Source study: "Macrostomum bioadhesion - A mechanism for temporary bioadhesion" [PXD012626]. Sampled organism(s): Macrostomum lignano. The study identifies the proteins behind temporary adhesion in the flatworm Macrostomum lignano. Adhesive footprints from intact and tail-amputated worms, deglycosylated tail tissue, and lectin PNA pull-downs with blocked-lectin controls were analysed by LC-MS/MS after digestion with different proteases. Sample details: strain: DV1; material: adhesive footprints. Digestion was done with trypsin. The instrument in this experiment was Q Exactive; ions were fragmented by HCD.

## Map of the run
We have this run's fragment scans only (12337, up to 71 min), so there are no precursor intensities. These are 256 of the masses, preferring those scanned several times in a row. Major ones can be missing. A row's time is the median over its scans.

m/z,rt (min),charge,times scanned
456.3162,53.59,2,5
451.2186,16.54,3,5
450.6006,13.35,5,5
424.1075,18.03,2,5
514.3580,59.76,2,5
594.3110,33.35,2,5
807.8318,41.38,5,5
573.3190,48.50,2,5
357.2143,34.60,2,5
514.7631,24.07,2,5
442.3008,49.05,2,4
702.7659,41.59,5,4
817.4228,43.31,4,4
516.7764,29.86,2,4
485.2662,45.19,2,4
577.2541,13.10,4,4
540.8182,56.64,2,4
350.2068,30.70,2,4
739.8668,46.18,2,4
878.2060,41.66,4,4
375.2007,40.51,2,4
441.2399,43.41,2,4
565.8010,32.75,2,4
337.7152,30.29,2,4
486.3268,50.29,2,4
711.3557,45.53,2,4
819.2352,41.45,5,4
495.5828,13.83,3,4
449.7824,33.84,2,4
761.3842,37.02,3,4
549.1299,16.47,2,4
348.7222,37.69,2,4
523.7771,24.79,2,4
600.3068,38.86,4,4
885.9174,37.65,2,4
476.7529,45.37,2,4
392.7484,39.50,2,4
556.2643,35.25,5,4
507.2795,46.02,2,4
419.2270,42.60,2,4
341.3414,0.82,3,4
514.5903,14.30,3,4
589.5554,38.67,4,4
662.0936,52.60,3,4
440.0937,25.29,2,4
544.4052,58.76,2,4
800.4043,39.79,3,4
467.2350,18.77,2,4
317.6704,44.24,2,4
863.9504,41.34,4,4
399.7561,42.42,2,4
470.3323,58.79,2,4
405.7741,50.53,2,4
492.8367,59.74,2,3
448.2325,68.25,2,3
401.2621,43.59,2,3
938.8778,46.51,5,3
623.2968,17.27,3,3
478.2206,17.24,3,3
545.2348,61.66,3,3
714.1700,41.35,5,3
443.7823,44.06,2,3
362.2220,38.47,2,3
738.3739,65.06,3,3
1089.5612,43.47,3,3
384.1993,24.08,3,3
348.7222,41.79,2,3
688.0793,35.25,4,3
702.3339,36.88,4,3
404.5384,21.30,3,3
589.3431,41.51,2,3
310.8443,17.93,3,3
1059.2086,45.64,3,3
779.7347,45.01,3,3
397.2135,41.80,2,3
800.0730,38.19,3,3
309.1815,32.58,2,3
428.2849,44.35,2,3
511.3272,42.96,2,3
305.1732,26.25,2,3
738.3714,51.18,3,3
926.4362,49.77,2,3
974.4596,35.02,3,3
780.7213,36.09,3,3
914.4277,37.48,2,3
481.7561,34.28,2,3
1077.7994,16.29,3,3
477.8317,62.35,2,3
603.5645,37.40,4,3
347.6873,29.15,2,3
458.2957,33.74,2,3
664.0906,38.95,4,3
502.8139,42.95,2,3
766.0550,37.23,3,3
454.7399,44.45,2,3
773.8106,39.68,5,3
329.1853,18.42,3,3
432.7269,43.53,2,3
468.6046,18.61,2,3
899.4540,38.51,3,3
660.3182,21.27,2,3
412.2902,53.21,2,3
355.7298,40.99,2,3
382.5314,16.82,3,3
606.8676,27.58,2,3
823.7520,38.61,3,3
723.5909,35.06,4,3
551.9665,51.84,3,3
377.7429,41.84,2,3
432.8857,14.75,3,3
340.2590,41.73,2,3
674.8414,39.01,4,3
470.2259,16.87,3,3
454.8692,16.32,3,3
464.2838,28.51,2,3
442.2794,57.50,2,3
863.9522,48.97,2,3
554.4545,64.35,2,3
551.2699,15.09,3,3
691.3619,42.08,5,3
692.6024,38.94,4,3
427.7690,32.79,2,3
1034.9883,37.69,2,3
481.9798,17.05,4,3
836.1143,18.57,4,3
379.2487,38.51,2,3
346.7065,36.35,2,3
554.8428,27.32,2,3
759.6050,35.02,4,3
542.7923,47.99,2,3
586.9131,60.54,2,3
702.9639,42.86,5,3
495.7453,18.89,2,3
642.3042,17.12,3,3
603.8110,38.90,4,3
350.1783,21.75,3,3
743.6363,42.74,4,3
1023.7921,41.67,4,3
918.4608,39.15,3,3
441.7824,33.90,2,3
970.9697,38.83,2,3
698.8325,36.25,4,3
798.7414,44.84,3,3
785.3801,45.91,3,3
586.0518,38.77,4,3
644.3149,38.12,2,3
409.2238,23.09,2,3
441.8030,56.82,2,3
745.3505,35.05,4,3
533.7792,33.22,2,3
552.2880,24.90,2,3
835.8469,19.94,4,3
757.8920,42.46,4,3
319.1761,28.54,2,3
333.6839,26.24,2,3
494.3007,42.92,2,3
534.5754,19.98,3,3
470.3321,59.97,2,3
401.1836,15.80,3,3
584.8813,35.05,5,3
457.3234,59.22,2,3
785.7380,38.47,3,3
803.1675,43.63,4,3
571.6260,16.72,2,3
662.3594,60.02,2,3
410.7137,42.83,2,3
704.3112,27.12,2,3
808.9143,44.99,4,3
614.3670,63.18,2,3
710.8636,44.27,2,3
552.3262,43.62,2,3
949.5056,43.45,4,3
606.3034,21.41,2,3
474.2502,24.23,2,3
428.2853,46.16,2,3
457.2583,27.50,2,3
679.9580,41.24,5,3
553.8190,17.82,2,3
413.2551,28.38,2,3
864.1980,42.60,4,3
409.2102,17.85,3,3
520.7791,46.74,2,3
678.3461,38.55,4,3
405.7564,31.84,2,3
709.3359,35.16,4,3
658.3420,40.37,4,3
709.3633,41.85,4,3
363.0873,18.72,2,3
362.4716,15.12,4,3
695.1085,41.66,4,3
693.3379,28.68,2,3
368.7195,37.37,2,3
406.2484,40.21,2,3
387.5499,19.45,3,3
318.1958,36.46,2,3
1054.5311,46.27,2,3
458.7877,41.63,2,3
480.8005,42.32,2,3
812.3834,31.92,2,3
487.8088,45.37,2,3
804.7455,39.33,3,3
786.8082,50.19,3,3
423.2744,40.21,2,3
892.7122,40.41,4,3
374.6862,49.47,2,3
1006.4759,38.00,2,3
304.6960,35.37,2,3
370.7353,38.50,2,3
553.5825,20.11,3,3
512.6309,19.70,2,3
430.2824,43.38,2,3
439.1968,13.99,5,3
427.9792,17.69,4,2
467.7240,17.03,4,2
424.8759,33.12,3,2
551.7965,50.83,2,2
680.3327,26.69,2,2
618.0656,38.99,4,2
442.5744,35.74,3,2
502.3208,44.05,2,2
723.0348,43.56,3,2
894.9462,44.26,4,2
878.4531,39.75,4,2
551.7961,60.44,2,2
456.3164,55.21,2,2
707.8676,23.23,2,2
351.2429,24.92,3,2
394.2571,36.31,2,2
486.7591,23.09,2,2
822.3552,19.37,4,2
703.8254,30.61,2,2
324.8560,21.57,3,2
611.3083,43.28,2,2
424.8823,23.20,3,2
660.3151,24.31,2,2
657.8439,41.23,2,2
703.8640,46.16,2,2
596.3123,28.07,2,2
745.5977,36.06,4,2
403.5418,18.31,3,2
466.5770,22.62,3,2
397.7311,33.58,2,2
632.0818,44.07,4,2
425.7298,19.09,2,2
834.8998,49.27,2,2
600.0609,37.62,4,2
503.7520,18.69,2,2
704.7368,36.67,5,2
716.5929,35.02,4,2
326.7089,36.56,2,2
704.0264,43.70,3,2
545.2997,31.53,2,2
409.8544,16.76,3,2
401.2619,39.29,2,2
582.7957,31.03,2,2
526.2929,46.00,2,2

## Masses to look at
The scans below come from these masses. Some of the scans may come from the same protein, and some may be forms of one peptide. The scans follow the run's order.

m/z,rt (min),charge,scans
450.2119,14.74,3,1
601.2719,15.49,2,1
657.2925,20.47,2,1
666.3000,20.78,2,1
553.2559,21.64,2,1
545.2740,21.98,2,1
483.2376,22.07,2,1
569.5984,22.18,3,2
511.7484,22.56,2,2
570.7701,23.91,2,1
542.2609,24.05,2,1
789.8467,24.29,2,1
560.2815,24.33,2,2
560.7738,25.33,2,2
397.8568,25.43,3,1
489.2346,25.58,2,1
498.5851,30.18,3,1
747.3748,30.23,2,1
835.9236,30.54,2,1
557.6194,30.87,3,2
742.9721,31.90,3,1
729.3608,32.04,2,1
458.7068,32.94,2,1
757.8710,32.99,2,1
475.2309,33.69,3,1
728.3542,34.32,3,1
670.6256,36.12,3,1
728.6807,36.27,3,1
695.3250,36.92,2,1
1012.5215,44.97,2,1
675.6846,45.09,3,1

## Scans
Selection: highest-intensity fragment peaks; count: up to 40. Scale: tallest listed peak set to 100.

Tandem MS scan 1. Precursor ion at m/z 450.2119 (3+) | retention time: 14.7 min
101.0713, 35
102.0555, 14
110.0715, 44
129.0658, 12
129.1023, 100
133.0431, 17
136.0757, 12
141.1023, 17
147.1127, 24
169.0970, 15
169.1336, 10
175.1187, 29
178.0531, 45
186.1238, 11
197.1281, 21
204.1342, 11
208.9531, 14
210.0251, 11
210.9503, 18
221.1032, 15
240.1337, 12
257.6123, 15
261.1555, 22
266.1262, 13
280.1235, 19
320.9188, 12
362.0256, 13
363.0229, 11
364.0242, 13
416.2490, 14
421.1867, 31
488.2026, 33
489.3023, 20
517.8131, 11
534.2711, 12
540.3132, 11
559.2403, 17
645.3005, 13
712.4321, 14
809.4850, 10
Interpretation: C[Carbamidomethyl]RGNAQQIC[Carbamidomethyl]GGK (prob. 0.99)
From: WSC domain-containing protein (BOX15_Mlig032065g1, A0A267G580)
Ion assignments: imm Q at 101.07, y(1)-H2O at 129.10, a(1) at 133.04, y(1) at 147.11, y(2)-H2O at 186.12, y(2) at 204.13, y(3) at 261.16, b(5)++ at 280.12, y(4) at 421.19, b(4) at 488.20, y(5) at 534.27, b(5) at 559.24, y(6)-NH3 at 645.30

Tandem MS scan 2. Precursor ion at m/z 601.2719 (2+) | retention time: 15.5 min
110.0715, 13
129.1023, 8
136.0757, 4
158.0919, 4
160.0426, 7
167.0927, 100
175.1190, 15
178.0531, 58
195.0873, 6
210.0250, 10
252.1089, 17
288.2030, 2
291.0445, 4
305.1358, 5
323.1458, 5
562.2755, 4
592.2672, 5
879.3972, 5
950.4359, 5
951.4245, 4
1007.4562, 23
Interpretation: [Carbamidomethyl]-HGASTEC[Carbamidomethyl]NLR (prob. 0.55) / H[Carbamidomethyl]GASTEC[Carbamidomethyl]NLR (prob. 0.30)
The site of the modification is ambiguous.
From: WSC domain-containing protein (BOX15_Mlig032065g1, A0A267G580)
Ion assignments for the first candidate: imm H at 110.07, y(1)-NH3 at 158.09, a(1) at 167.09, y(1) at 175.12, b(1) at 195.09, b(2) at 252.11, y(2) at 288.20, b(3)-H2O at 305.14, b(3) at 323.15, y(4) at 562.28, precursor-H2O++ at 592.27, y(7) at 879.40, y(8) at 950.44, y(9) at 1007.46

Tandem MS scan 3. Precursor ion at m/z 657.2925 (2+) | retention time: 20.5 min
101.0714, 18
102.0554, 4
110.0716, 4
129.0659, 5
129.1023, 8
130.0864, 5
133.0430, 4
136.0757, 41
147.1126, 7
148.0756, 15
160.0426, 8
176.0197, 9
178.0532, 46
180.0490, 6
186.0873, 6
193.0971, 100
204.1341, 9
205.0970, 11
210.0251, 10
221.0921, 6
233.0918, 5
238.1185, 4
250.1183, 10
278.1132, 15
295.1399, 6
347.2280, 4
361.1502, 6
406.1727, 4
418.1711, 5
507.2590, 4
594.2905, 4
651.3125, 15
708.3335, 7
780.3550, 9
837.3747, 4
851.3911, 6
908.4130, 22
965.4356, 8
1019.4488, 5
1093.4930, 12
Interpretation: [Carbamidomethyl]-YGQGAEGSC[Carbamidomethyl]SIK (prob. 0.85)
From: WSC domain-containing protein (BOX15_Mlig032065g1, A0A267G580)
Ion assignments: imm Q at 101.07, imm E at 102.06, internal-GA at 129.07, y(1)-H2O at 129.10, y(1)-NH3 at 130.09, imm C(cam) at 133.04, imm Y at 136.08, y(1) at 147.11, internal-GQ at 186.09, a(1) at 193.10, b(1) at 221.09, a(2) at 250.12, b(2) at 278.11, y(3) at 347.23, b(3) at 406.17, y(4) at 507.26, y(5) at 594.29, y(6) at 651.31, y(7) at 780.36, y(8) at 851.39, y(9) at 908.41, y(10)-NH3 at 1019.45, y(11) at 1093.49

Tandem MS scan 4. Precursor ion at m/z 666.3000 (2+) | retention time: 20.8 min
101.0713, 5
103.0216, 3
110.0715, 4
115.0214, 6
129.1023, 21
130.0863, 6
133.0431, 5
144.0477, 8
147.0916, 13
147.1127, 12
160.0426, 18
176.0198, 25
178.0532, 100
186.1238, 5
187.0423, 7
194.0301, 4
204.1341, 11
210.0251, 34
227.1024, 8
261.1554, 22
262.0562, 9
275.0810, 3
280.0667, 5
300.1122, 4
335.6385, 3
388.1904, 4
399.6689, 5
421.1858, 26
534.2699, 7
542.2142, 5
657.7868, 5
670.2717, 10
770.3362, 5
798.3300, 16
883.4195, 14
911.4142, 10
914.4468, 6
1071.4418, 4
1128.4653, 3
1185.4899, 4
Relative to scan 1, the neutral mass is about 17.03 Da lighter. The peaks in common include scan 1's y(1), y(2), y(3), y(4) and y(5). Moved by the same mass: that scan's b(5) to 542.21.
Interpretation: C[Pyro-carbamidomethyl]RGNAQQIC[Carbamidomethyl]GGK (prob. 0.70)
From: WSC domain-containing protein (BOX15_Mlig032065g1, A0A267G580), if the peptide is right
Ion assignments: imm Q at 101.07, y(1)-H2O at 129.10, y(1)-NH3 at 130.09, imm C(cam) at 133.04, y(1) at 147.11, y(2)-H2O at 186.12, y(2) at 204.13, y(3) at 261.16, internal-C[Carbamidomethyl]GG at 275.08, b(2) at 300.11, b(6)++ at 335.64, b(7)++ at 399.67, y(4) at 421.19, y(5) at 534.27, b(5) at 542.21, precursor-NH3++ at 657.79, b(6) at 670.27, a(7) at 770.34, b(7) at 798.33, a(8) at 883.42, b(8) at 911.41, b(9) at 1071.44, b(10) at 1128.47, b(11) at 1185.49

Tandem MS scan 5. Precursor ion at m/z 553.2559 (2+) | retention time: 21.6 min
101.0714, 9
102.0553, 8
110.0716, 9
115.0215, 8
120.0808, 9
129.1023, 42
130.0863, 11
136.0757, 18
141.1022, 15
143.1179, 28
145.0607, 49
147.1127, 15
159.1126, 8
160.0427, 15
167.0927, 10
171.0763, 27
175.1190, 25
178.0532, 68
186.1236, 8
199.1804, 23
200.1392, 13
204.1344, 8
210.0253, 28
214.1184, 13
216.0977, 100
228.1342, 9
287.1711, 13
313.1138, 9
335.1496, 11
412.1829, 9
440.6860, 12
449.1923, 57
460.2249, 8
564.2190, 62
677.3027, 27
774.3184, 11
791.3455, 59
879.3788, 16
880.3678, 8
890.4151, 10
Interpretation: SGAVNLN[Deamidated]NC[Carbamidomethyl]R (prob. 0.98)
From: WSC domain-containing protein (BOX15_Mlig032065g1, A0A267G580)
Ion assignments: b(2) at 145.06, y(1) at 175.12, internal-VN-CO at 186.12, internal-NL-CO at 200.14, internal-VN at 214.12, b(3) at 216.10, internal-NL at 228.13, y(2) at 335.15, b(5)-NH3 at 412.18, y(3) at 449.19, y(4) at 564.22, y(5) at 677.30, y(6)-NH3 at 774.32, y(6) at 791.35, y(7) at 890.42

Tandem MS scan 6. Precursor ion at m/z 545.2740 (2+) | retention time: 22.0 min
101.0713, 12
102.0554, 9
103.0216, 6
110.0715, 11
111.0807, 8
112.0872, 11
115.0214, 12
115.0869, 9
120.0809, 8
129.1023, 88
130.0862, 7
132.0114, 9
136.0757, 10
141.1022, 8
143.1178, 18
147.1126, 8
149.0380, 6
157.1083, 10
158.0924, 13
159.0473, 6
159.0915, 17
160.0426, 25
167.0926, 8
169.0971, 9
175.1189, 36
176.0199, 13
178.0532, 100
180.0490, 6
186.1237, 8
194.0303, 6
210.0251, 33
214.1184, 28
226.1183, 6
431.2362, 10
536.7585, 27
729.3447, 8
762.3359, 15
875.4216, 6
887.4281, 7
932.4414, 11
Interpretation: RQIC[Carbamidomethyl]GGGWR (prob. 0.90)
From: WSC domain-containing protein (BOX15_Mlig032065g1, A0A267G580)
Ion assignments: imm Q at 101.07, imm R-NH3 at 112.09, y(1)-H2O at 157.11, y(1)-NH3 at 158.09, imm W at 159.09, y(1) at 175.12, precursor-NH3++ at 536.76, b(7) at 729.34

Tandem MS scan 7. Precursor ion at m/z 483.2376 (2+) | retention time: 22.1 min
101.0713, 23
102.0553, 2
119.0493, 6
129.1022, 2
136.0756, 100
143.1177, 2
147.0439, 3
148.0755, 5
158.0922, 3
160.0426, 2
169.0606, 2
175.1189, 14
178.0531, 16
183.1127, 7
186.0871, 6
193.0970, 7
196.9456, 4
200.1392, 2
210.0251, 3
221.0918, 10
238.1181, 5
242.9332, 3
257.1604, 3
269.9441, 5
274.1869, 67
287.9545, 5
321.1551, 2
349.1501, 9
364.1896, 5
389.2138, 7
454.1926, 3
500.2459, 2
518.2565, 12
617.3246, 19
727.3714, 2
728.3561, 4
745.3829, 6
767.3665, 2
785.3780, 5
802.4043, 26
Interpretation: YGQVEDVR (prob. 0.99)
From: WSC domain-containing protein (BOX15_Mlig032065g1, A0A267G580)
Ion assignments: imm Q at 101.07, imm E at 102.06, imm Y at 136.08, y(1)-NH3 at 158.09, y(1) at 175.12, internal-GQ at 186.09, a(2) at 193.10, b(2) at 221.09, y(2)-NH3 at 257.16, y(2) at 274.19, a(3) at 321.16, b(3) at 349.15, y(6)-H2O++ at 364.19, y(3) at 389.21, y(4)-H2O at 500.25, y(4) at 518.26, y(5) at 617.32, y(6)-H2O at 727.37, y(6)-NH3 at 728.36, y(6) at 745.38, y(7)-NH3 at 785.38, y(7) at 802.40

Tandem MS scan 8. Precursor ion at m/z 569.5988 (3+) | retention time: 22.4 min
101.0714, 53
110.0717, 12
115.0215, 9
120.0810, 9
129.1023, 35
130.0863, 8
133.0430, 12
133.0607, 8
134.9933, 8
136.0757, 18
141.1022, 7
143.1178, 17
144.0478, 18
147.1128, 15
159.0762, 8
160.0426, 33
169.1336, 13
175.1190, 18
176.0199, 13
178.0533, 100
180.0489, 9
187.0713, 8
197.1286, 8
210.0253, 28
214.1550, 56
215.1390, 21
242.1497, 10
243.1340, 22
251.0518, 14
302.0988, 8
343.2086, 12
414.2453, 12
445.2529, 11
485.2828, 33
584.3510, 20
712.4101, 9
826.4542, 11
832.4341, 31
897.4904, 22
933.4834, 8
Interpretation: [Carbamidomethyl]-ALDADC[Carbamidomethyl]ATPC[Carbamidomethyl]SVNKK (prob. 0.35)
From: WSC domain-containing protein (BOX15_Mlig032065g1, A0A267G580), if the peptide is right
Ion assignments: a(1) at 101.07, y(1)-H2O at 129.10, y(1)-NH3 at 130.09, imm C(cam) at 133.04, y(1) at 147.11, a(2) at 214.16, b(2) at 242.15, internal-DAD at 302.10, y(7) at 832.43, y(8) at 933.48

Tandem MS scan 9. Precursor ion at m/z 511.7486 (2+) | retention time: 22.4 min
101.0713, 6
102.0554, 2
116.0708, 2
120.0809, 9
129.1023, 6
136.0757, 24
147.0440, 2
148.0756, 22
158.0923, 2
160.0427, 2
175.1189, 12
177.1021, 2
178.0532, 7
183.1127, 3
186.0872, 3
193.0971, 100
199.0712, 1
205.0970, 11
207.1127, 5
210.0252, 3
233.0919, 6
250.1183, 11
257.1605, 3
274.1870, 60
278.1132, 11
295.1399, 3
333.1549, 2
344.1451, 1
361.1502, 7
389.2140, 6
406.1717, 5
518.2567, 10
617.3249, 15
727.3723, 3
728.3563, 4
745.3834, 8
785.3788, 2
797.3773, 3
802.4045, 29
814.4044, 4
Relative to scan 7, the neutral mass is about 57.02 Da heavier. The peaks in common include that scan's y(1), y(2), y(3), y(4), y(5), y(6) and y(7). Moved by the same mass: that scan's b(2) to 278.11, b(3) to 406.17.
Interpretation: [Carbamidomethyl]-YGQVEDVR (prob. 0.85)
From: WSC domain-containing protein (BOX15_Mlig032065g1, A0A267G580)
Ion assignments: imm Q at 101.07, imm E at 102.06, imm Y at 136.08, y(1)-NH3 at 158.09, y(1) at 175.12, internal-GQ at 186.09, a(1) at 193.10, a(2) at 250.12, y(2)-NH3 at 257.16, y(2) at 274.19, b(2) at 278.11, internal-VED at 344.15, y(3) at 389.21, b(3) at 406.17, y(4) at 518.26, y(5) at 617.32, y(6)-H2O at 727.37, y(6)-NH3 at 728.36, y(6) at 745.38, y(7)-NH3 at 785.38, y(7) at 802.40

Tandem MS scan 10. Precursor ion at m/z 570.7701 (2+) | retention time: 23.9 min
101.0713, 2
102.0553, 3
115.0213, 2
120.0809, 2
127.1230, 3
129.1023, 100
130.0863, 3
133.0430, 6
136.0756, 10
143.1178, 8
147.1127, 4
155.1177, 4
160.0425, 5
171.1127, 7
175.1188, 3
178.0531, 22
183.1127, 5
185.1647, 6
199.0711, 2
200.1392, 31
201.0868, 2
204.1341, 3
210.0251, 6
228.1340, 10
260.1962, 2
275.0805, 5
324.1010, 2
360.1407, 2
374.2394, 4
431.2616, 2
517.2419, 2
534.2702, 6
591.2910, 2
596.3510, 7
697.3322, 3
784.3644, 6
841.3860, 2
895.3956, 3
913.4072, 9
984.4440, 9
Interpretation: no confident match

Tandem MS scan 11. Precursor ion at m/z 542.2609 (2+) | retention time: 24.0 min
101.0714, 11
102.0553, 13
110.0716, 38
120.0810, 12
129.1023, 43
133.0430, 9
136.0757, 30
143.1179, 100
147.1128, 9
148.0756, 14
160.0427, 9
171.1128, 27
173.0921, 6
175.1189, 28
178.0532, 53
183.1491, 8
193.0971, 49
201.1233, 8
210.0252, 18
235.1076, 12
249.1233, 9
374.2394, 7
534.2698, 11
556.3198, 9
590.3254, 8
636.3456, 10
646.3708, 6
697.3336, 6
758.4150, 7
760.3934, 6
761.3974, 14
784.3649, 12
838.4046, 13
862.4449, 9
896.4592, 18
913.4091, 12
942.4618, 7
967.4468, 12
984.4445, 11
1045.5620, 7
Interpretation: VAESYC[Carbamidomethyl]NLK (prob. 0.99)
From: WSC domain-containing protein (BOX15_Mlig032065g1, A0A267G580)
Ion assignments: imm E at 102.06, y(1)-H2O at 129.10, imm C(cam) at 133.04, imm Y at 136.08, a(2) at 143.12, y(1) at 147.11, b(2) at 171.11, y(3) at 374.24, y(4) at 534.27, y(5) at 697.33, y(6) at 784.36, y(7) at 913.41, y(8) at 984.44

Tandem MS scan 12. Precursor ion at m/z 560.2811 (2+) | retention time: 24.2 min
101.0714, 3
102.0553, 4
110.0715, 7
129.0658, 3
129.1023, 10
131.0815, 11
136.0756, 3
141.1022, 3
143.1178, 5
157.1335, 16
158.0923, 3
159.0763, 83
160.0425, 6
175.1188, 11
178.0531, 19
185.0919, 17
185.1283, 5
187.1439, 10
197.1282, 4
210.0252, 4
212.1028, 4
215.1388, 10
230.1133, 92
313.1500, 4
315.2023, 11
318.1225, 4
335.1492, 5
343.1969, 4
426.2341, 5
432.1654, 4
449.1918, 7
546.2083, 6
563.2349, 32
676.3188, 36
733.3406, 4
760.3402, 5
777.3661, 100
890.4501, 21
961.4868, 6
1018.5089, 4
Interpretation: TGAITLNNC[Carbamidomethyl]R (prob. 0.99)
From: WSC domain-containing protein (BOX15_Mlig032065g1, A0A267G580)
Ion assignments: internal-GA-CO at 101.07, internal-GA at 129.07, a(2) at 131.08, internal-AI-CO at 157.13, y(1)-NH3 at 158.09, b(2) at 159.08, y(1) at 175.12, internal-AI at 185.13, internal-IT-CO at 187.14, internal-IT-H2O at 197.13, b(3)-H2O at 212.10, internal-IT at 215.14, b(3) at 230.11, a(4) at 315.20, y(2)-NH3 at 318.12, y(2) at 335.15, b(4) at 343.20, b(5)-H2O at 426.23, y(3)-NH3 at 432.17, y(3) at 449.19, y(4)-NH3 at 546.21, y(4) at 563.23, y(5) at 676.32, y(6)-NH3 at 760.34, y(6) at 777.37, y(7) at 890.45, y(8) at 961.49, y(9) at 1018.51

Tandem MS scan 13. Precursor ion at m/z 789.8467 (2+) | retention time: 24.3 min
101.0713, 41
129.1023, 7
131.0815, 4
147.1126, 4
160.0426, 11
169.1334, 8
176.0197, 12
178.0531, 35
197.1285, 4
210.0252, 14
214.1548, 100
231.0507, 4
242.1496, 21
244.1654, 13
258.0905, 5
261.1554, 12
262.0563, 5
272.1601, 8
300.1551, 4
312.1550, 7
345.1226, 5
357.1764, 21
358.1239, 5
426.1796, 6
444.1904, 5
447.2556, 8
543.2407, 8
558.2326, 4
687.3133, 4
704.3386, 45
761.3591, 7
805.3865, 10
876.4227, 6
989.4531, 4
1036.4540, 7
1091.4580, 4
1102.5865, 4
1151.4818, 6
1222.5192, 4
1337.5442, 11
Interpretation: [Carbamidomethyl]-ALDADC[Carbamidomethyl]ATPC[Carbamidomethyl]SVNK (prob. 0.70)
From: WSC domain-containing protein (BOX15_Mlig032065g1, A0A267G580), if the peptide is right
Ion assignments: a(1) at 101.07, y(1)-H2O at 129.10, y(1) at 147.11, a(2) at 214.15, b(2) at 242.15, internal-PC[Carbamidomethyl] at 258.09, y(2) at 261.16, internal-LDA at 300.16, internal-PC[Carbamidomethyl]S at 345.12, b(3) at 357.18, internal-PC[Carbamidomethyl]SV at 444.19, y(4) at 447.26, b(5) at 543.24, internal-PC[Carbamidomethyl]SVN at 558.23, y(6)-NH3 at 687.31, y(6) at 704.34, y(7) at 805.39, y(8) at 876.42, y(9) at 1036.45, y(10) at 1151.48, y(11) at 1222.52, y(12) at 1337.54

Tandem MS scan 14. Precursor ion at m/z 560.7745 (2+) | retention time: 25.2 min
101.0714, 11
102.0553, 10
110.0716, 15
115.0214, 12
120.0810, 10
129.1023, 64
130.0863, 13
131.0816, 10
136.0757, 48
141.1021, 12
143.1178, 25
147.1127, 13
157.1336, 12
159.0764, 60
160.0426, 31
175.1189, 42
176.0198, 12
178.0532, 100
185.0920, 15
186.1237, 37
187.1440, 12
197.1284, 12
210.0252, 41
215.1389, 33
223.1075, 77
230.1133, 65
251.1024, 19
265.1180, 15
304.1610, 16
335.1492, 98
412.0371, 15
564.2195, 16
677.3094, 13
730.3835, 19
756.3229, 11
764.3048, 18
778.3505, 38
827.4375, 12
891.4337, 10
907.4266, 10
Relative to scan 12, the neutral mass is about 0.99 Da heavier. Recurring here: scan 12's b(2), b(3), y(1) and y(2). Moved by the same mass: scan 12's y(4) to 564.22, y(5) to 677.31, y(6) to 778.35, y(7) to 891.43.
Interpretation: TGAITLNN[Deamidated]C[Carbamidomethyl]R (prob. 0.90) / TGAITLN[Deamidated]NC[Carbamidomethyl]R (prob. 0.05)
The site of the modification is ambiguous.
From: WSC domain-containing protein (BOX15_Mlig032065g1, A0A267G580)
Ion assignments for the first candidate: a(2) at 131.08, b(2) at 159.08, y(1) at 175.12, b(3) at 230.11, y(2) at 335.15, y(4) at 564.22, y(5) at 677.31, y(6) at 778.35, y(7) at 891.43

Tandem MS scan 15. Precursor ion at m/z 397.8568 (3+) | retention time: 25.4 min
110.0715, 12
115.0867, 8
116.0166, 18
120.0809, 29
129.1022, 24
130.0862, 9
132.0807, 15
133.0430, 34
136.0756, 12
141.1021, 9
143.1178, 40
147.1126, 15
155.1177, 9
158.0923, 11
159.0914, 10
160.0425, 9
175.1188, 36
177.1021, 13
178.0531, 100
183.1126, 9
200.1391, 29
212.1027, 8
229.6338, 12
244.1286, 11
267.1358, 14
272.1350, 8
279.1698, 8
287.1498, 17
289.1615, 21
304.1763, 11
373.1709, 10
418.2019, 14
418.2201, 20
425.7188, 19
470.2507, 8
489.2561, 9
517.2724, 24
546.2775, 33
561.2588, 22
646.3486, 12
Interpretation: KDEIC[Carbamidomethyl]GAGWR (prob. 0.99)
From: WSC domain-containing protein (BOX15_Mlig032065g1, A0A267G580)
Ion assignments: imm C(cam) at 133.04, y(1)-NH3 at 158.09, imm W at 159.09, y(1) at 175.12, b(2) at 244.13, b(3) at 373.17, y(3) at 418.22, y(4) at 489.26, y(5) at 546.28

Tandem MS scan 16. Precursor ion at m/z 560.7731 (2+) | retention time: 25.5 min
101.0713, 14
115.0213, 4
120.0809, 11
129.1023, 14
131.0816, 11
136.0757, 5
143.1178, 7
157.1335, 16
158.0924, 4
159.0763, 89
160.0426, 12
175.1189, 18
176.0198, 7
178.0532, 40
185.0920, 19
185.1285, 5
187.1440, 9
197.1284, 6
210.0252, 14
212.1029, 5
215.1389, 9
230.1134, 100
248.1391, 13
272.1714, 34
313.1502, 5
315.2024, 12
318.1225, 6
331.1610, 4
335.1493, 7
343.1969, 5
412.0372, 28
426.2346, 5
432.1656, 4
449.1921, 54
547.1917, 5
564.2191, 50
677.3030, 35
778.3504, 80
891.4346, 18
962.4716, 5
The same precursor as scan 14 and at about the same time. A modification may sit on another residue here, which would move the fragments between the two sites. The peaks in common include that scan's b(2), b(3), y(1), y(2), y(4), y(5), y(6) and y(7).
Interpretation: TGAITLN[Deamidated]NC[Carbamidomethyl]R (prob. 0.98)
From: WSC domain-containing protein (BOX15_Mlig032065g1, A0A267G580)
Ion assignments: a(2) at 131.08, internal-AI-CO at 157.13, y(1)-NH3 at 158.09, b(2) at 159.08, y(1) at 175.12, internal-AI at 185.13, internal-IT-CO at 187.14, internal-IT-H2O at 197.13, b(3)-H2O at 212.10, internal-IT at 215.14, b(3) at 230.11, a(4) at 315.20, y(2)-NH3 at 318.12, y(2) at 335.15, b(4) at 343.20, b(5)-H2O at 426.23, y(3)-NH3 at 432.17, y(3) at 449.19, y(4)-NH3 at 547.19, y(4) at 564.22, y(5) at 677.30, y(6) at 778.35, y(7) at 891.43, y(8) at 962.47

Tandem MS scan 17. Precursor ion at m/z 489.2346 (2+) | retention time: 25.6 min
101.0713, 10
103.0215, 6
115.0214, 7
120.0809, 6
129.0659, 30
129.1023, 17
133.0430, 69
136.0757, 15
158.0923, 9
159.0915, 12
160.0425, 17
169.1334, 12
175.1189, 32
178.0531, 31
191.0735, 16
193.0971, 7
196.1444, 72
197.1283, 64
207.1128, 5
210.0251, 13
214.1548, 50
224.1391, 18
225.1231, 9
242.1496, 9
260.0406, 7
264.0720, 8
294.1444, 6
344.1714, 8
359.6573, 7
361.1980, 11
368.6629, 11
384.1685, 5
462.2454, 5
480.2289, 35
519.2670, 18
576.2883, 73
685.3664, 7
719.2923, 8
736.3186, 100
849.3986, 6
Interpretation: QIC[Carbamidomethyl]GGTWR (prob. 0.99)
From: WSC domain-containing protein (BOX15_Mlig032065g1, A0A267G580)
Ion assignments: a(1) at 101.07, imm C(cam) at 133.04, y(1)-NH3 at 158.09, imm W at 159.09, y(1) at 175.12, a(2) at 214.15, b(2)-H2O at 224.14, b(2)-NH3 at 225.12, b(2) at 242.15, y(2)-NH3 at 344.17, y(6)-H2O++ at 359.66, y(2) at 361.20, y(6)++ at 368.66, b(3)-H2O at 384.17, y(3) at 462.25, precursor-H2O++ at 480.23, y(4) at 519.27, y(5) at 576.29, y(6)-NH3 at 719.29, y(6) at 736.32, y(7) at 849.40

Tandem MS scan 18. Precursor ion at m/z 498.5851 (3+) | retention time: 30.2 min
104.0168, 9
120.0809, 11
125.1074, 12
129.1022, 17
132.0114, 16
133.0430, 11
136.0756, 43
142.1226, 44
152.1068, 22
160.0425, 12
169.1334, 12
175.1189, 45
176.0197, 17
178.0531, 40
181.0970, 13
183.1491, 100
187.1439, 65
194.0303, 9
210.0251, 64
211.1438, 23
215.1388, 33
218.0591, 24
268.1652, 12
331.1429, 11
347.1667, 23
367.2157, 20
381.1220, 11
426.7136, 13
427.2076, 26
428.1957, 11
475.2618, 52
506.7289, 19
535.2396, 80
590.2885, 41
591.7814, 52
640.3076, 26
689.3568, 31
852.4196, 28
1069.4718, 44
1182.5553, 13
Interpretation: LTPLGC[Carbamidomethyl]YVDKGDR (prob. 0.99)
From: WSC domain-containing protein (BOX15_Mlig032065g1, A0A267G580)
Ion assignments: imm C(cam) at 133.04, imm Y at 136.08, y(1) at 175.12, internal-PL-CO at 183.15, a(2) at 187.14, internal-PL at 211.14, b(2) at 215.14, internal-GC[Carbamidomethyl] at 218.06, internal-PLG at 268.17, internal-LGC[Carbamidomethyl] at 331.14, y(3) at 347.17, internal-GC[Carbamidomethyl]Y at 381.12, y(7)++ at 426.71, y(11)+++ at 427.21, internal-PLGC[Carbamidomethyl] at 428.20, y(4) at 475.26, y(8)++ at 506.73, y(9)++ at 535.24, y(5) at 590.29, y(10)++ at 591.78, y(11)++ at 640.31, y(6) at 689.36, y(7) at 852.42, y(9) at 1069.47, y(10) at 1182.56

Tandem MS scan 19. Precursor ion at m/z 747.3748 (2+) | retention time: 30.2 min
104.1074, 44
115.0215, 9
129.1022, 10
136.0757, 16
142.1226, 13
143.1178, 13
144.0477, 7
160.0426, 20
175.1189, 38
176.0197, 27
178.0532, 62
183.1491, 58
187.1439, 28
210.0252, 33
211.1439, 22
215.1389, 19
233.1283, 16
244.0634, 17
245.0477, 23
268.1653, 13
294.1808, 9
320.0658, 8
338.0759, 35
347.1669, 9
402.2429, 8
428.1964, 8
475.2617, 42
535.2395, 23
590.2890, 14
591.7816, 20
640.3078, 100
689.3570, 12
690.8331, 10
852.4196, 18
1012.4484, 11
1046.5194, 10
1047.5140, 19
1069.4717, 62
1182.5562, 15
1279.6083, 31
Same neutral mass as scan 18, in a different charge state and at about the same time. Recurring here: scan 18's y(5), y(6), y(7), y(9), y(9)++, y(10), y(10)++ and y(11)++.
Interpretation: LTPLGC[Carbamidomethyl]YVDKGDR (prob. 0.99)
From: WSC domain-containing protein (BOX15_Mlig032065g1, A0A267G580)
Ion assignments: imm Y at 136.08, y(1) at 175.12, internal-PL-CO at 183.15, a(2) at 187.14, internal-PL at 211.14, b(2) at 215.14, internal-PLG at 268.17, b(3)-H2O at 294.18, y(3) at 347.17, internal-PLGC[Carbamidomethyl] at 428.20, y(4) at 475.26, y(9)++ at 535.24, y(5) at 590.29, y(10)++ at 591.78, y(11)++ at 640.31, y(6) at 689.36, y(12)++ at 690.83, y(7) at 852.42, y(8) at 1012.45, y(9) at 1069.47, y(10) at 1182.56, y(11) at 1279.61

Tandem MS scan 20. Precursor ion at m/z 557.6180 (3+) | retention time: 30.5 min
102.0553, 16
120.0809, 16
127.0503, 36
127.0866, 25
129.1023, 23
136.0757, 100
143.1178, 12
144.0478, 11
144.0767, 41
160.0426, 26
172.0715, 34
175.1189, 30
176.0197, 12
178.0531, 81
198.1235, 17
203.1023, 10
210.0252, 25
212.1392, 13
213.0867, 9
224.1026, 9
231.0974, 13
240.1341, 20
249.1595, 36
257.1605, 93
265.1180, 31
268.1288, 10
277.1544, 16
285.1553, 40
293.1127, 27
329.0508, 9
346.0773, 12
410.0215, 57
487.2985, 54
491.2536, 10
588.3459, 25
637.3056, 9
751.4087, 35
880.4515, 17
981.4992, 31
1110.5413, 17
Interpretation: [Carbamidomethyl]-NLIYETEYTPSKR (prob. 0.80)
From: WSC domain-containing protein (BOX15_Mlig032065g1, A0A267G580), if the peptide is right
Ion assignments: imm E at 102.06, imm Y at 136.08, a(1) at 144.08, b(1) at 172.07, y(1) at 175.12, internal-ET-CO at 203.10, internal-ET-H2O at 213.09, internal-ET at 231.10, internal-IY-CO at 249.16, a(2) at 257.16, internal-YT at 265.12, b(2)-NH3 at 268.13, internal-IY at 277.15, b(2) at 285.16, internal-YE at 293.11, y(4) at 487.30, y(8)++ at 491.25, y(5) at 588.35, y(10)++ at 637.31, y(6) at 751.41, y(7) at 880.45, y(8) at 981.50, y(9) at 1110.54

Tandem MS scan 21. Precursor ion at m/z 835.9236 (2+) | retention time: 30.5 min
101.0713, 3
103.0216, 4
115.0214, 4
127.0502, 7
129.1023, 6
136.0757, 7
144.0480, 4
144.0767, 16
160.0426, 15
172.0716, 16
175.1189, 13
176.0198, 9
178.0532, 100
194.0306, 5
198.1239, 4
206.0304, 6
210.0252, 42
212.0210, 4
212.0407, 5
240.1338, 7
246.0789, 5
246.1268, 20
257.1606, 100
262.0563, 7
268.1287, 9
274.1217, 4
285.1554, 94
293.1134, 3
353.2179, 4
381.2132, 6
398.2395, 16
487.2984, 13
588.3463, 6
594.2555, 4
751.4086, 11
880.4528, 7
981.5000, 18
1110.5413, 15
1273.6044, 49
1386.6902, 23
Interpretation: [Carbamidomethyl]-NLIYETEYTPSKR (prob. 0.75)
From: WSC domain-containing protein (BOX15_Mlig032065g1, A0A267G580), if the peptide is right
Ion assignments: imm Y at 136.08, a(1) at 144.08, b(1) at 172.07, y(1) at 175.12, a(2) at 257.16, b(2)-NH3 at 268.13, b(2) at 285.16, internal-YE at 293.11, b(3)-NH3 at 381.21, b(3) at 398.24, y(4) at 487.30, y(5) at 588.35, y(6) at 751.41, y(7) at 880.45, y(8) at 981.50, y(9) at 1110.54, y(10) at 1273.60, y(11) at 1386.69

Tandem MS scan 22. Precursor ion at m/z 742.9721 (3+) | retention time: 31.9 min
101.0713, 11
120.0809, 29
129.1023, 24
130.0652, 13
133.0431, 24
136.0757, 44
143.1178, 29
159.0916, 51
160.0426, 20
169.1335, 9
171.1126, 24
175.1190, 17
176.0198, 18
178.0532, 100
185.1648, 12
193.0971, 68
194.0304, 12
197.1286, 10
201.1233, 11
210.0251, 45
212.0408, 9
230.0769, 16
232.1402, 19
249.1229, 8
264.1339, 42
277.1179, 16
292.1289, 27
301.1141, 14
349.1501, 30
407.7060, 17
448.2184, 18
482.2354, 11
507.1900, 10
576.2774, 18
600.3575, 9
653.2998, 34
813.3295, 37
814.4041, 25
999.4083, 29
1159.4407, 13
Interpretation: [Carbamidomethyl]-YAGVQYSNQC[Carbamidomethyl]WC[Carbamidomethyl]GNSYGR (prob. 0.70)
From: WSC domain-containing protein (BOX15_Mlig032065g1, A0A267G580), if the peptide is right
Ion assignments: imm Q at 101.07, imm C(cam) at 133.04, imm Y at 136.08, imm W at 159.09, y(1) at 175.12, a(1) at 193.10, y(2) at 232.14, a(2) at 264.13, b(2) at 292.13, b(3) at 349.15, b(4) at 448.22, y(4) at 482.24, b(5) at 576.28, y(6) at 653.30, y(7) at 813.33, y(8) at 999.41, y(9) at 1159.44

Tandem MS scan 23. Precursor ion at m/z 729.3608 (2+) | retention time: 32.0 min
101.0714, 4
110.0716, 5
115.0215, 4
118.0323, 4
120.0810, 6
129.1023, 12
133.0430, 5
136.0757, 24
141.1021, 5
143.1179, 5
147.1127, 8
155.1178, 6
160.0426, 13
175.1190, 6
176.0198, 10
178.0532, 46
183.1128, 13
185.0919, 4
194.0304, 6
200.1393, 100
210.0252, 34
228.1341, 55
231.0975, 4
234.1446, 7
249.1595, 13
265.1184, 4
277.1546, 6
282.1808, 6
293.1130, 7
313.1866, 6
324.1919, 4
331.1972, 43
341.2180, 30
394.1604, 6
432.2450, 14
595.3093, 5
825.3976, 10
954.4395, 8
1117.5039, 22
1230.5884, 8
Interpretation: NLIYETEYTPSK (prob. 0.99)
From: WSC domain-containing protein (BOX15_Mlig032065g1, A0A267G580)
Ion assignments: y(1)-H2O at 129.10, imm Y at 136.08, y(1) at 147.11, internal-PS at 185.09, a(2) at 200.14, b(2) at 228.13, internal-ET at 231.10, y(2) at 234.14, internal-IY-CO at 249.16, internal-YT at 265.12, internal-IY at 277.15, internal-YE at 293.11, y(3)-H2O at 313.19, b(3)-NH3 at 324.19, y(3) at 331.20, b(3) at 341.22, internal-YET at 394.16, y(4) at 432.25, y(5) at 595.31, y(7) at 825.40, y(8) at 954.44, y(9) at 1117.50, y(10) at 1230.59

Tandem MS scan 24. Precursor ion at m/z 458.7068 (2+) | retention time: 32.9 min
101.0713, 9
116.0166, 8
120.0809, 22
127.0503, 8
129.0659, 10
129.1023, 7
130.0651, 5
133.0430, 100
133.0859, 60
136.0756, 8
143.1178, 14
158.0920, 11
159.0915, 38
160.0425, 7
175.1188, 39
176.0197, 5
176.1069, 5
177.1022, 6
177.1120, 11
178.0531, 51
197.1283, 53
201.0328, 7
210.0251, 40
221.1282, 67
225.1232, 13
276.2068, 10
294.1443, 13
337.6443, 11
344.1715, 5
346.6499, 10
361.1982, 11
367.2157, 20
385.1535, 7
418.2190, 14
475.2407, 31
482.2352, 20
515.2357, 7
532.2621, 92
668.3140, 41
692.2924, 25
Interpretation: [Gln->pyro-Glu]-QIC[Carbamidomethyl]GGGWR (prob. 0.99)
From: WSC domain-containing protein (BOX15_Mlig032065g1, A0A267G580)
Ion assignments: imm Q at 101.07, imm C(cam) at 133.04, y(1)-NH3 at 158.09, imm W at 159.09, y(1) at 175.12, a(2) at 197.13, b(2) at 225.12, y(2)-NH3 at 344.17, y(6)++ at 346.65, y(2) at 361.20, b(3) at 385.15, y(3) at 418.22, y(4) at 475.24, y(5)-NH3 at 515.24, y(5) at 532.26, y(6) at 692.29

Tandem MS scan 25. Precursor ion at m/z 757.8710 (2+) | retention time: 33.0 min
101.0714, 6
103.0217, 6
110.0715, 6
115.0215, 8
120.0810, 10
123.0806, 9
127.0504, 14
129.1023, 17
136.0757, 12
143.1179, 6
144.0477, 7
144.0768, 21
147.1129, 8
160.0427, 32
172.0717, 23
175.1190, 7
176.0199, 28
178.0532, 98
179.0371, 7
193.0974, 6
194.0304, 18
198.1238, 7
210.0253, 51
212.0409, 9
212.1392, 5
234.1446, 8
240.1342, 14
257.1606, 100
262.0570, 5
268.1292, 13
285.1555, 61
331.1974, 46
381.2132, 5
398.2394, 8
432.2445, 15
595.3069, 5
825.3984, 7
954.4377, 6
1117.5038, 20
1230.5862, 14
Compared with scan 23, this peptide measures about 57.02 Da heavier. The peaks in common include scan 23's y(2), y(3), y(4), y(5), y(7), y(8), y(9) and y(10). Moved by the same mass: scan 23's b(2) to 285.16, b(3) to 398.24.
Interpretation: [Carbamidomethyl]-NLIYETEYTPSK (prob. 0.65)
From: WSC domain-containing protein (BOX15_Mlig032065g1, A0A267G580), if the peptide is right
Ion assignments: y(1)-H2O at 129.10, imm Y at 136.08, a(1) at 144.08, y(1) at 147.11, b(1) at 172.07, y(2) at 234.14, a(2) at 257.16, b(2)-NH3 at 268.13, b(2) at 285.16, y(3) at 331.20, b(3)-NH3 at 381.21, b(3) at 398.24, y(4) at 432.24, y(5) at 595.31, y(7) at 825.40, y(8) at 954.44, y(9) at 1117.50, y(10) at 1230.59

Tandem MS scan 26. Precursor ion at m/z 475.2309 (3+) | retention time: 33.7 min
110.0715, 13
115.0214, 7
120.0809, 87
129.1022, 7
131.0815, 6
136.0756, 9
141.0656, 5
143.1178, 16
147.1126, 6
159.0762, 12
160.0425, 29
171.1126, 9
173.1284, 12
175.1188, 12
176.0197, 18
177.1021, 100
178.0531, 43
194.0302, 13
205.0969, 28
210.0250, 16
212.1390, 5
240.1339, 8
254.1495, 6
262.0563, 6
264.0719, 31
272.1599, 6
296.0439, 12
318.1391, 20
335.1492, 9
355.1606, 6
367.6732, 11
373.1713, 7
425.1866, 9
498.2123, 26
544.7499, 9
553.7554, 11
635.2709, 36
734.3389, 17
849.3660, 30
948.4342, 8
Interpretation: GFLGTVDVHYC[Carbamidomethyl]R (prob. 0.99)
From: WSC domain-containing protein (BOX15_Mlig032065g1, A0A267G580)
Ion assignments: imm H at 110.07, imm F at 120.08, internal-GT-CO at 131.08, imm Y at 136.08, internal-GT-H2O at 141.07, internal-LG-CO at 143.12, internal-GT at 159.08, internal-LG at 171.11, y(1) at 175.12, a(2) at 177.10, b(2) at 205.10, internal-LGT-H2O at 254.15, internal-LGT at 272.16, y(4)++ at 318.14, y(2) at 335.15, y(5)++ at 367.67, internal-GTVD at 373.17, y(6)++ at 425.19, y(3) at 498.21, y(9)-H2O++ at 544.75, y(9)++ at 553.76, y(4) at 635.27, y(5) at 734.34, y(6) at 849.37, y(7) at 948.43

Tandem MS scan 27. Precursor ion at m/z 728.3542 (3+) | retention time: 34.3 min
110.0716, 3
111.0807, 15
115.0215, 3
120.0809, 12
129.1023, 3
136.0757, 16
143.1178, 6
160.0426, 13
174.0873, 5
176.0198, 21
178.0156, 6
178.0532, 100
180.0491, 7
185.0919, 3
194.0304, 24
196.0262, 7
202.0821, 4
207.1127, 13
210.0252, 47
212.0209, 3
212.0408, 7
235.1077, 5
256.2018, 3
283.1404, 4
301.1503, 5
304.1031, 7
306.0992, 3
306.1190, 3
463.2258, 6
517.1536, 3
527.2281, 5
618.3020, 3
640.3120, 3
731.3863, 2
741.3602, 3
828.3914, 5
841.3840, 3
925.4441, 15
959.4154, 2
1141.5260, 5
Interpretation: NSVYATHADISVPSTLGC[Carbamidomethyl]YK (prob. 0.90)
From: WSC domain-containing protein (BOX15_Mlig032065g1, A0A267G580)
Ion assignments: imm H at 110.07, y(1)-H2O at 129.10, imm Y at 136.08, a(2) at 174.09, b(2) at 202.08, b(3)-H2O at 283.14, b(3) at 301.15, y(8)++ at 463.23, y(4) at 527.23, y(5) at 640.31, y(6) at 741.36, y(7) at 828.39, y(8) at 925.44, b(9) at 959.42, b(11)-H2O at 1141.53

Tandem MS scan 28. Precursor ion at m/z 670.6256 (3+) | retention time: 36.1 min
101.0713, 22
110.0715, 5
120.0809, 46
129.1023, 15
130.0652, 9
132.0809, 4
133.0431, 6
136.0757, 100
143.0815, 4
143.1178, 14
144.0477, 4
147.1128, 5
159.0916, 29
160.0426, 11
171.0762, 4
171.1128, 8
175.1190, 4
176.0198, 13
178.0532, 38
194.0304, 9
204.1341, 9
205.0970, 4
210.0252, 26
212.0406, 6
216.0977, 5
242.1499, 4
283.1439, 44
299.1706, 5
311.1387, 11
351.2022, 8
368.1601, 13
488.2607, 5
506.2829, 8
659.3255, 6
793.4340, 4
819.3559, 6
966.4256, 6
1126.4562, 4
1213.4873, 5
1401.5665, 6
Interpretation: YFGLQSTSC[Carbamidomethyl]FC[Carbamidomethyl]GNHFGK (prob. 0.99)
From: WSC domain-containing protein (BOX15_Mlig032065g1, A0A267G580)
Ion assignments: imm Q at 101.07, imm H at 110.07, imm F at 120.08, y(1)-H2O at 129.10, imm C(cam) at 133.04, imm Y at 136.08, internal-GL-CO at 143.12, y(1) at 147.11, internal-GL at 171.11, y(2) at 204.13, internal-FG at 205.10, internal-QS at 216.10, internal-LQ at 242.15, a(2) at 283.14, internal-GLQ at 299.17, b(2) at 311.14, y(3) at 351.20, b(3) at 368.16, y(4) at 488.26, y(6) at 659.33, y(7) at 819.36, y(8) at 966.43, y(9) at 1126.46, y(10) at 1213.49, y(12) at 1401.57

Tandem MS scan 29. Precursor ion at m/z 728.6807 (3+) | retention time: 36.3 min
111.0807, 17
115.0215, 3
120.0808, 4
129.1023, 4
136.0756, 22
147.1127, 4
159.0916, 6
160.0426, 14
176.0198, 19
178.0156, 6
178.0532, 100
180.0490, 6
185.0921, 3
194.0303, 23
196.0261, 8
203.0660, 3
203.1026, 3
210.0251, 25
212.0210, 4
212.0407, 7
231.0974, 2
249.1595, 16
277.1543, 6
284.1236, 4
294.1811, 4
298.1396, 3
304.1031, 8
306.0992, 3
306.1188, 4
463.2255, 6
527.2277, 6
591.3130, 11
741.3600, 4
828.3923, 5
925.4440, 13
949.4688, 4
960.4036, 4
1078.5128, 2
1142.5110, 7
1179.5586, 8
Relative to scan 27, this peptide measures about 0.98 Da heavier. Shared peaks include scan 27's y(4), y(6), y(7), y(8) and y(8)++. Moved by the same mass: scan 27's b(2) to 203.07, b(9) to 960.40.
Interpretation: N[Deamidated]SVYATHADISVPSTLGC[Carbamidomethyl]YK (prob. 0.85)
From: WSC domain-containing protein (BOX15_Mlig032065g1, A0A267G580)
Ion assignments: y(1)-H2O at 129.10, imm Y at 136.08, y(1) at 147.11, b(2) at 203.07, b(3)-H2O at 284.12, y(8)++ at 463.23, y(4) at 527.23, y(6) at 741.36, y(7) at 828.39, y(8) at 925.44, b(9) at 960.40, b(11)-H2O at 1142.51

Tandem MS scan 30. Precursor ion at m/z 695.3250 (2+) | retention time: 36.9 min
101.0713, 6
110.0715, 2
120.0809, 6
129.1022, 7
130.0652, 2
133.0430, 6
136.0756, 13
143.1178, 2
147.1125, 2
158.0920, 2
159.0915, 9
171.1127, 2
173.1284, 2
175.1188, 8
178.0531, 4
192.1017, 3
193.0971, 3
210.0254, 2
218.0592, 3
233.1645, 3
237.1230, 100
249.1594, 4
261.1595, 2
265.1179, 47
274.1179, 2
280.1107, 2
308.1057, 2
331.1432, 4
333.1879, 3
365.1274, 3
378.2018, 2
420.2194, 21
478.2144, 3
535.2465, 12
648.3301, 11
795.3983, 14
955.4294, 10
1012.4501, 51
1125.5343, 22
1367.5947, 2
Interpretation: TYIGC[Carbamidomethyl]FIDSSAR (prob. 0.99)
From: WSC domain-containing protein (BOX15_Mlig032065g1, A0A267G580)
Ion assignments: imm F at 120.08, imm C(cam) at 133.04, imm Y at 136.08, internal-IG-CO at 143.12, y(1)-NH3 at 158.09, internal-IG at 171.11, y(1) at 175.12, internal-GC[Carbamidomethyl] at 218.06, internal-FI-CO at 233.16, a(2) at 237.12, internal-FI at 261.16, b(2) at 265.12, internal-C[Carbamidomethyl]F-CO at 280.11, internal-C[Carbamidomethyl]F at 308.11, internal-IGC[Carbamidomethyl] at 331.14, y(3) at 333.19, internal-GC[Carbamidomethyl]F at 365.13, b(3) at 378.20, y(4) at 420.22, y(8)++ at 478.21, y(5) at 535.25, y(6) at 648.33, y(7) at 795.40, y(8) at 955.43, y(9) at 1012.45, y(10) at 1125.53

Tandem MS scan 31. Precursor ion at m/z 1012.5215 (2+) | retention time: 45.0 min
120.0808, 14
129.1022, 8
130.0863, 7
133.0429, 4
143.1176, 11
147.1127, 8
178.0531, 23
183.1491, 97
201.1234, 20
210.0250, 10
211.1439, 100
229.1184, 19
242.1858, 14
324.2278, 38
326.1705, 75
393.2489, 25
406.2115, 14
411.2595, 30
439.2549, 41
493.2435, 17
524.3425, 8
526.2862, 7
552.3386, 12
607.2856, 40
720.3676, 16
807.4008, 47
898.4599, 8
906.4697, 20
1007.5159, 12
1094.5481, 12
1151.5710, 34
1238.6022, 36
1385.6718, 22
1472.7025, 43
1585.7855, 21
Interpretation: DLPILSFSGSTVSINSC[Carbamidomethyl]VK (prob. 0.99)
From: WSC domain-containing protein (BOX15_Mlig032065g1, A0A267G580)
Ion assignments: imm F at 120.08, y(1)-H2O at 129.10, y(1)-NH3 at 130.09, imm C(cam) at 133.04, y(1) at 147.11, internal-LP-CO at 183.15, a(2) at 201.12, internal-LP at 211.14, b(2) at 229.12, internal-LPI at 324.23, b(3) at 326.17, y(3) at 406.21, a(4) at 411.26, b(4) at 439.25, y(4) at 493.24, a(5) at 524.34, b(5) at 552.34, y(5) at 607.29, y(6) at 720.37, y(7) at 807.40, y(17)++ at 898.46, y(8) at 906.47, y(9) at 1007.52, y(10) at 1094.55, y(11) at 1151.57, y(12) at 1238.60, y(13) at 1385.67, y(14) at 1472.70, y(15) at 1585.79

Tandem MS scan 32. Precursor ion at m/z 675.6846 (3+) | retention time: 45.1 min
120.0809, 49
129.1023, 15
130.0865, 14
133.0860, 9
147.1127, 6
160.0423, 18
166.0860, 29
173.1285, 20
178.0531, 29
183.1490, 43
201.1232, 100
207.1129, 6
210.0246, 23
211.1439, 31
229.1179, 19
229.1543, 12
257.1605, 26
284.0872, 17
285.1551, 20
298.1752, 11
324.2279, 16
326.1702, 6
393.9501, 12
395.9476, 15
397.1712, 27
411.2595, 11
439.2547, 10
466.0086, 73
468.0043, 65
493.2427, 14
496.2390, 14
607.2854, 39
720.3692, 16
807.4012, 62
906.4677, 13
Interpretation: DLPILSFSGSTVSINSC[Carbamidomethyl]VK picked at isotope +1 (prob. 0.99)
From: WSC domain-containing protein (BOX15_Mlig032065g1, A0A267G580)
Ion assignments: imm F at 120.08, y(1)-H2O at 129.10, y(1)-NH3 at 130.09, y(1) at 147.11, internal-LP-CO at 183.15, a(2) at 201.12, internal-LP at 211.14, b(2) at 229.12, y(2)-NH3 at 229.15, a(3) at 298.18, internal-LPI at 324.23, b(3) at 326.17, a(4) at 411.26, b(4) at 439.25, y(4) at 493.24, y(5) at 607.29, y(6) at 720.37, y(7) at 807.40, y(8) at 906.47

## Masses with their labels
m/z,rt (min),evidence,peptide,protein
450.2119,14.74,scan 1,C[Carbamidomethyl]RGNAQQIC[Carbamidomethyl]GGK,WSC domain-containing protein (A0A267G580)
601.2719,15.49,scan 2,[Carbamidomethyl]-HGASTEC[Carbamidomethyl]NLR (site uncertain),WSC domain-containing protein (A0A267G580)
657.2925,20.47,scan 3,[Carbamidomethyl]-YGQGAEGSC[Carbamidomethyl]SIK,WSC domain-containing protein (A0A267G580)
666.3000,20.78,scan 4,C[Pyro-carbamidomethyl]RGNAQQIC[Carbamidomethyl]GGK (uncertain),"WSC domain-containing protein (A0A267G580), if the peptide is right"
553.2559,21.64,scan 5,SGAVNLN[Deamidated]NC[Carbamidomethyl]R,WSC domain-containing protein (A0A267G580)
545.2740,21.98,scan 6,RQIC[Carbamidomethyl]GGGWR,WSC domain-containing protein (A0A267G580)
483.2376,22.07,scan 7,YGQVEDVR,WSC domain-containing protein (A0A267G580)
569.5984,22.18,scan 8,[Carbamidomethyl]-ALDADC[Carbamidomethyl]ATPC[Carbamidomethyl]SVNKK (only a guess),"WSC domain-containing protein (A0A267G580), if the peptide is right"
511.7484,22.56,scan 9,[Carbamidomethyl]-YGQVEDVR,WSC domain-containing protein (A0A267G580)
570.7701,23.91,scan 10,no label,-
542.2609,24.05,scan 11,VAESYC[Carbamidomethyl]NLK,WSC domain-containing protein (A0A267G580)
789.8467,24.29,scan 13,[Carbamidomethyl]-ALDADC[Carbamidomethyl]ATPC[Carbamidomethyl]SVNK (uncertain),"WSC domain-containing protein (A0A267G580), if the peptide is right"
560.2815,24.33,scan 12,TGAITLNNC[Carbamidomethyl]R,WSC domain-containing protein (A0A267G580)
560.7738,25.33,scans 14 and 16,TGAITLN[Deamidated]NC[Carbamidomethyl]R,WSC domain-containing protein (A0A267G580)
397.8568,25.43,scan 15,KDEIC[Carbamidomethyl]GAGWR,WSC domain-containing protein (A0A267G580)
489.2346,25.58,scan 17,QIC[Carbamidomethyl]GGTWR,WSC domain-containing protein (A0A267G580)
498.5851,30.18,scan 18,LTPLGC[Carbamidomethyl]YVDKGDR,WSC domain-containing protein (A0A267G580)
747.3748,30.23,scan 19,LTPLGC[Carbamidomethyl]YVDKGDR,WSC domain-containing protein (A0A267G580)
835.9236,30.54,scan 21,[Carbamidomethyl]-NLIYETEYTPSKR (uncertain),"WSC domain-containing protein (A0A267G580), if the peptide is right"
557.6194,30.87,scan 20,[Carbamidomethyl]-NLIYETEYTPSKR (uncertain),"WSC domain-containing protein (A0A267G580), if the peptide is right"
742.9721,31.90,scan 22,[Carbamidomethyl]-YAGVQYSNQC[Carbamidomethyl]WC[Carbamidomethyl]GNSYGR (uncertain),"WSC domain-containing protein (A0A267G580), if the peptide is right"
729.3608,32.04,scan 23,NLIYETEYTPSK,WSC domain-containing protein (A0A267G580)
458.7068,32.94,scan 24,[Gln->pyro-Glu]-QIC[Carbamidomethyl]GGGWR,WSC domain-containing protein (A0A267G580)
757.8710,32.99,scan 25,[Carbamidomethyl]-NLIYETEYTPSK (uncertain),"WSC domain-containing protein (A0A267G580), if the peptide is right"
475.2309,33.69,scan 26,GFLGTVDVHYC[Carbamidomethyl]R,WSC domain-containing protein (A0A267G580)
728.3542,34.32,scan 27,NSVYATHADISVPSTLGC[Carbamidomethyl]YK,WSC domain-containing protein (A0A267G580)
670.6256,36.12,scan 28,YFGLQSTSC[Carbamidomethyl]FC[Carbamidomethyl]GNHFGK,WSC domain-containing protein (A0A267G580)
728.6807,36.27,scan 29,N[Deamidated]SVYATHADISVPSTLGC[Carbamidomethyl]YK,WSC domain-containing protein (A0A267G580)
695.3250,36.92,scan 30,TYIGC[Carbamidomethyl]FIDSSAR,WSC domain-containing protein (A0A267G580)
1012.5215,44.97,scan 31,DLPILSFSGSTVSINSC[Carbamidomethyl]VK,WSC domain-containing protein (A0A267G580)
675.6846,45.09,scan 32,DLPILSFSGSTVSINSC[Carbamidomethyl]VK picked at isotope +1,WSC domain-containing protein (A0A267G580)

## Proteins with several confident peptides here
- Scans 1, 2, 3, 5, 6, 7, 9, 11, 12, 14, 15, 16, 17, 18, 19, 23, 24, 26, 27, 28, 29, 30, 31 and 32: 18 peptides of WSC domain-containing protein (BOX15_Mlig032065g1, A0A267G580). These scans cover residues 200-219, 221-232, 292-301, 334-343, 465-476, 486-514, 543-574, 618-646, 699-707, 754-763, 791-798 and 971-992 of its 1483 residues. Scans 4, 8, 13, 20, 21, 22 and 25 may belong here too.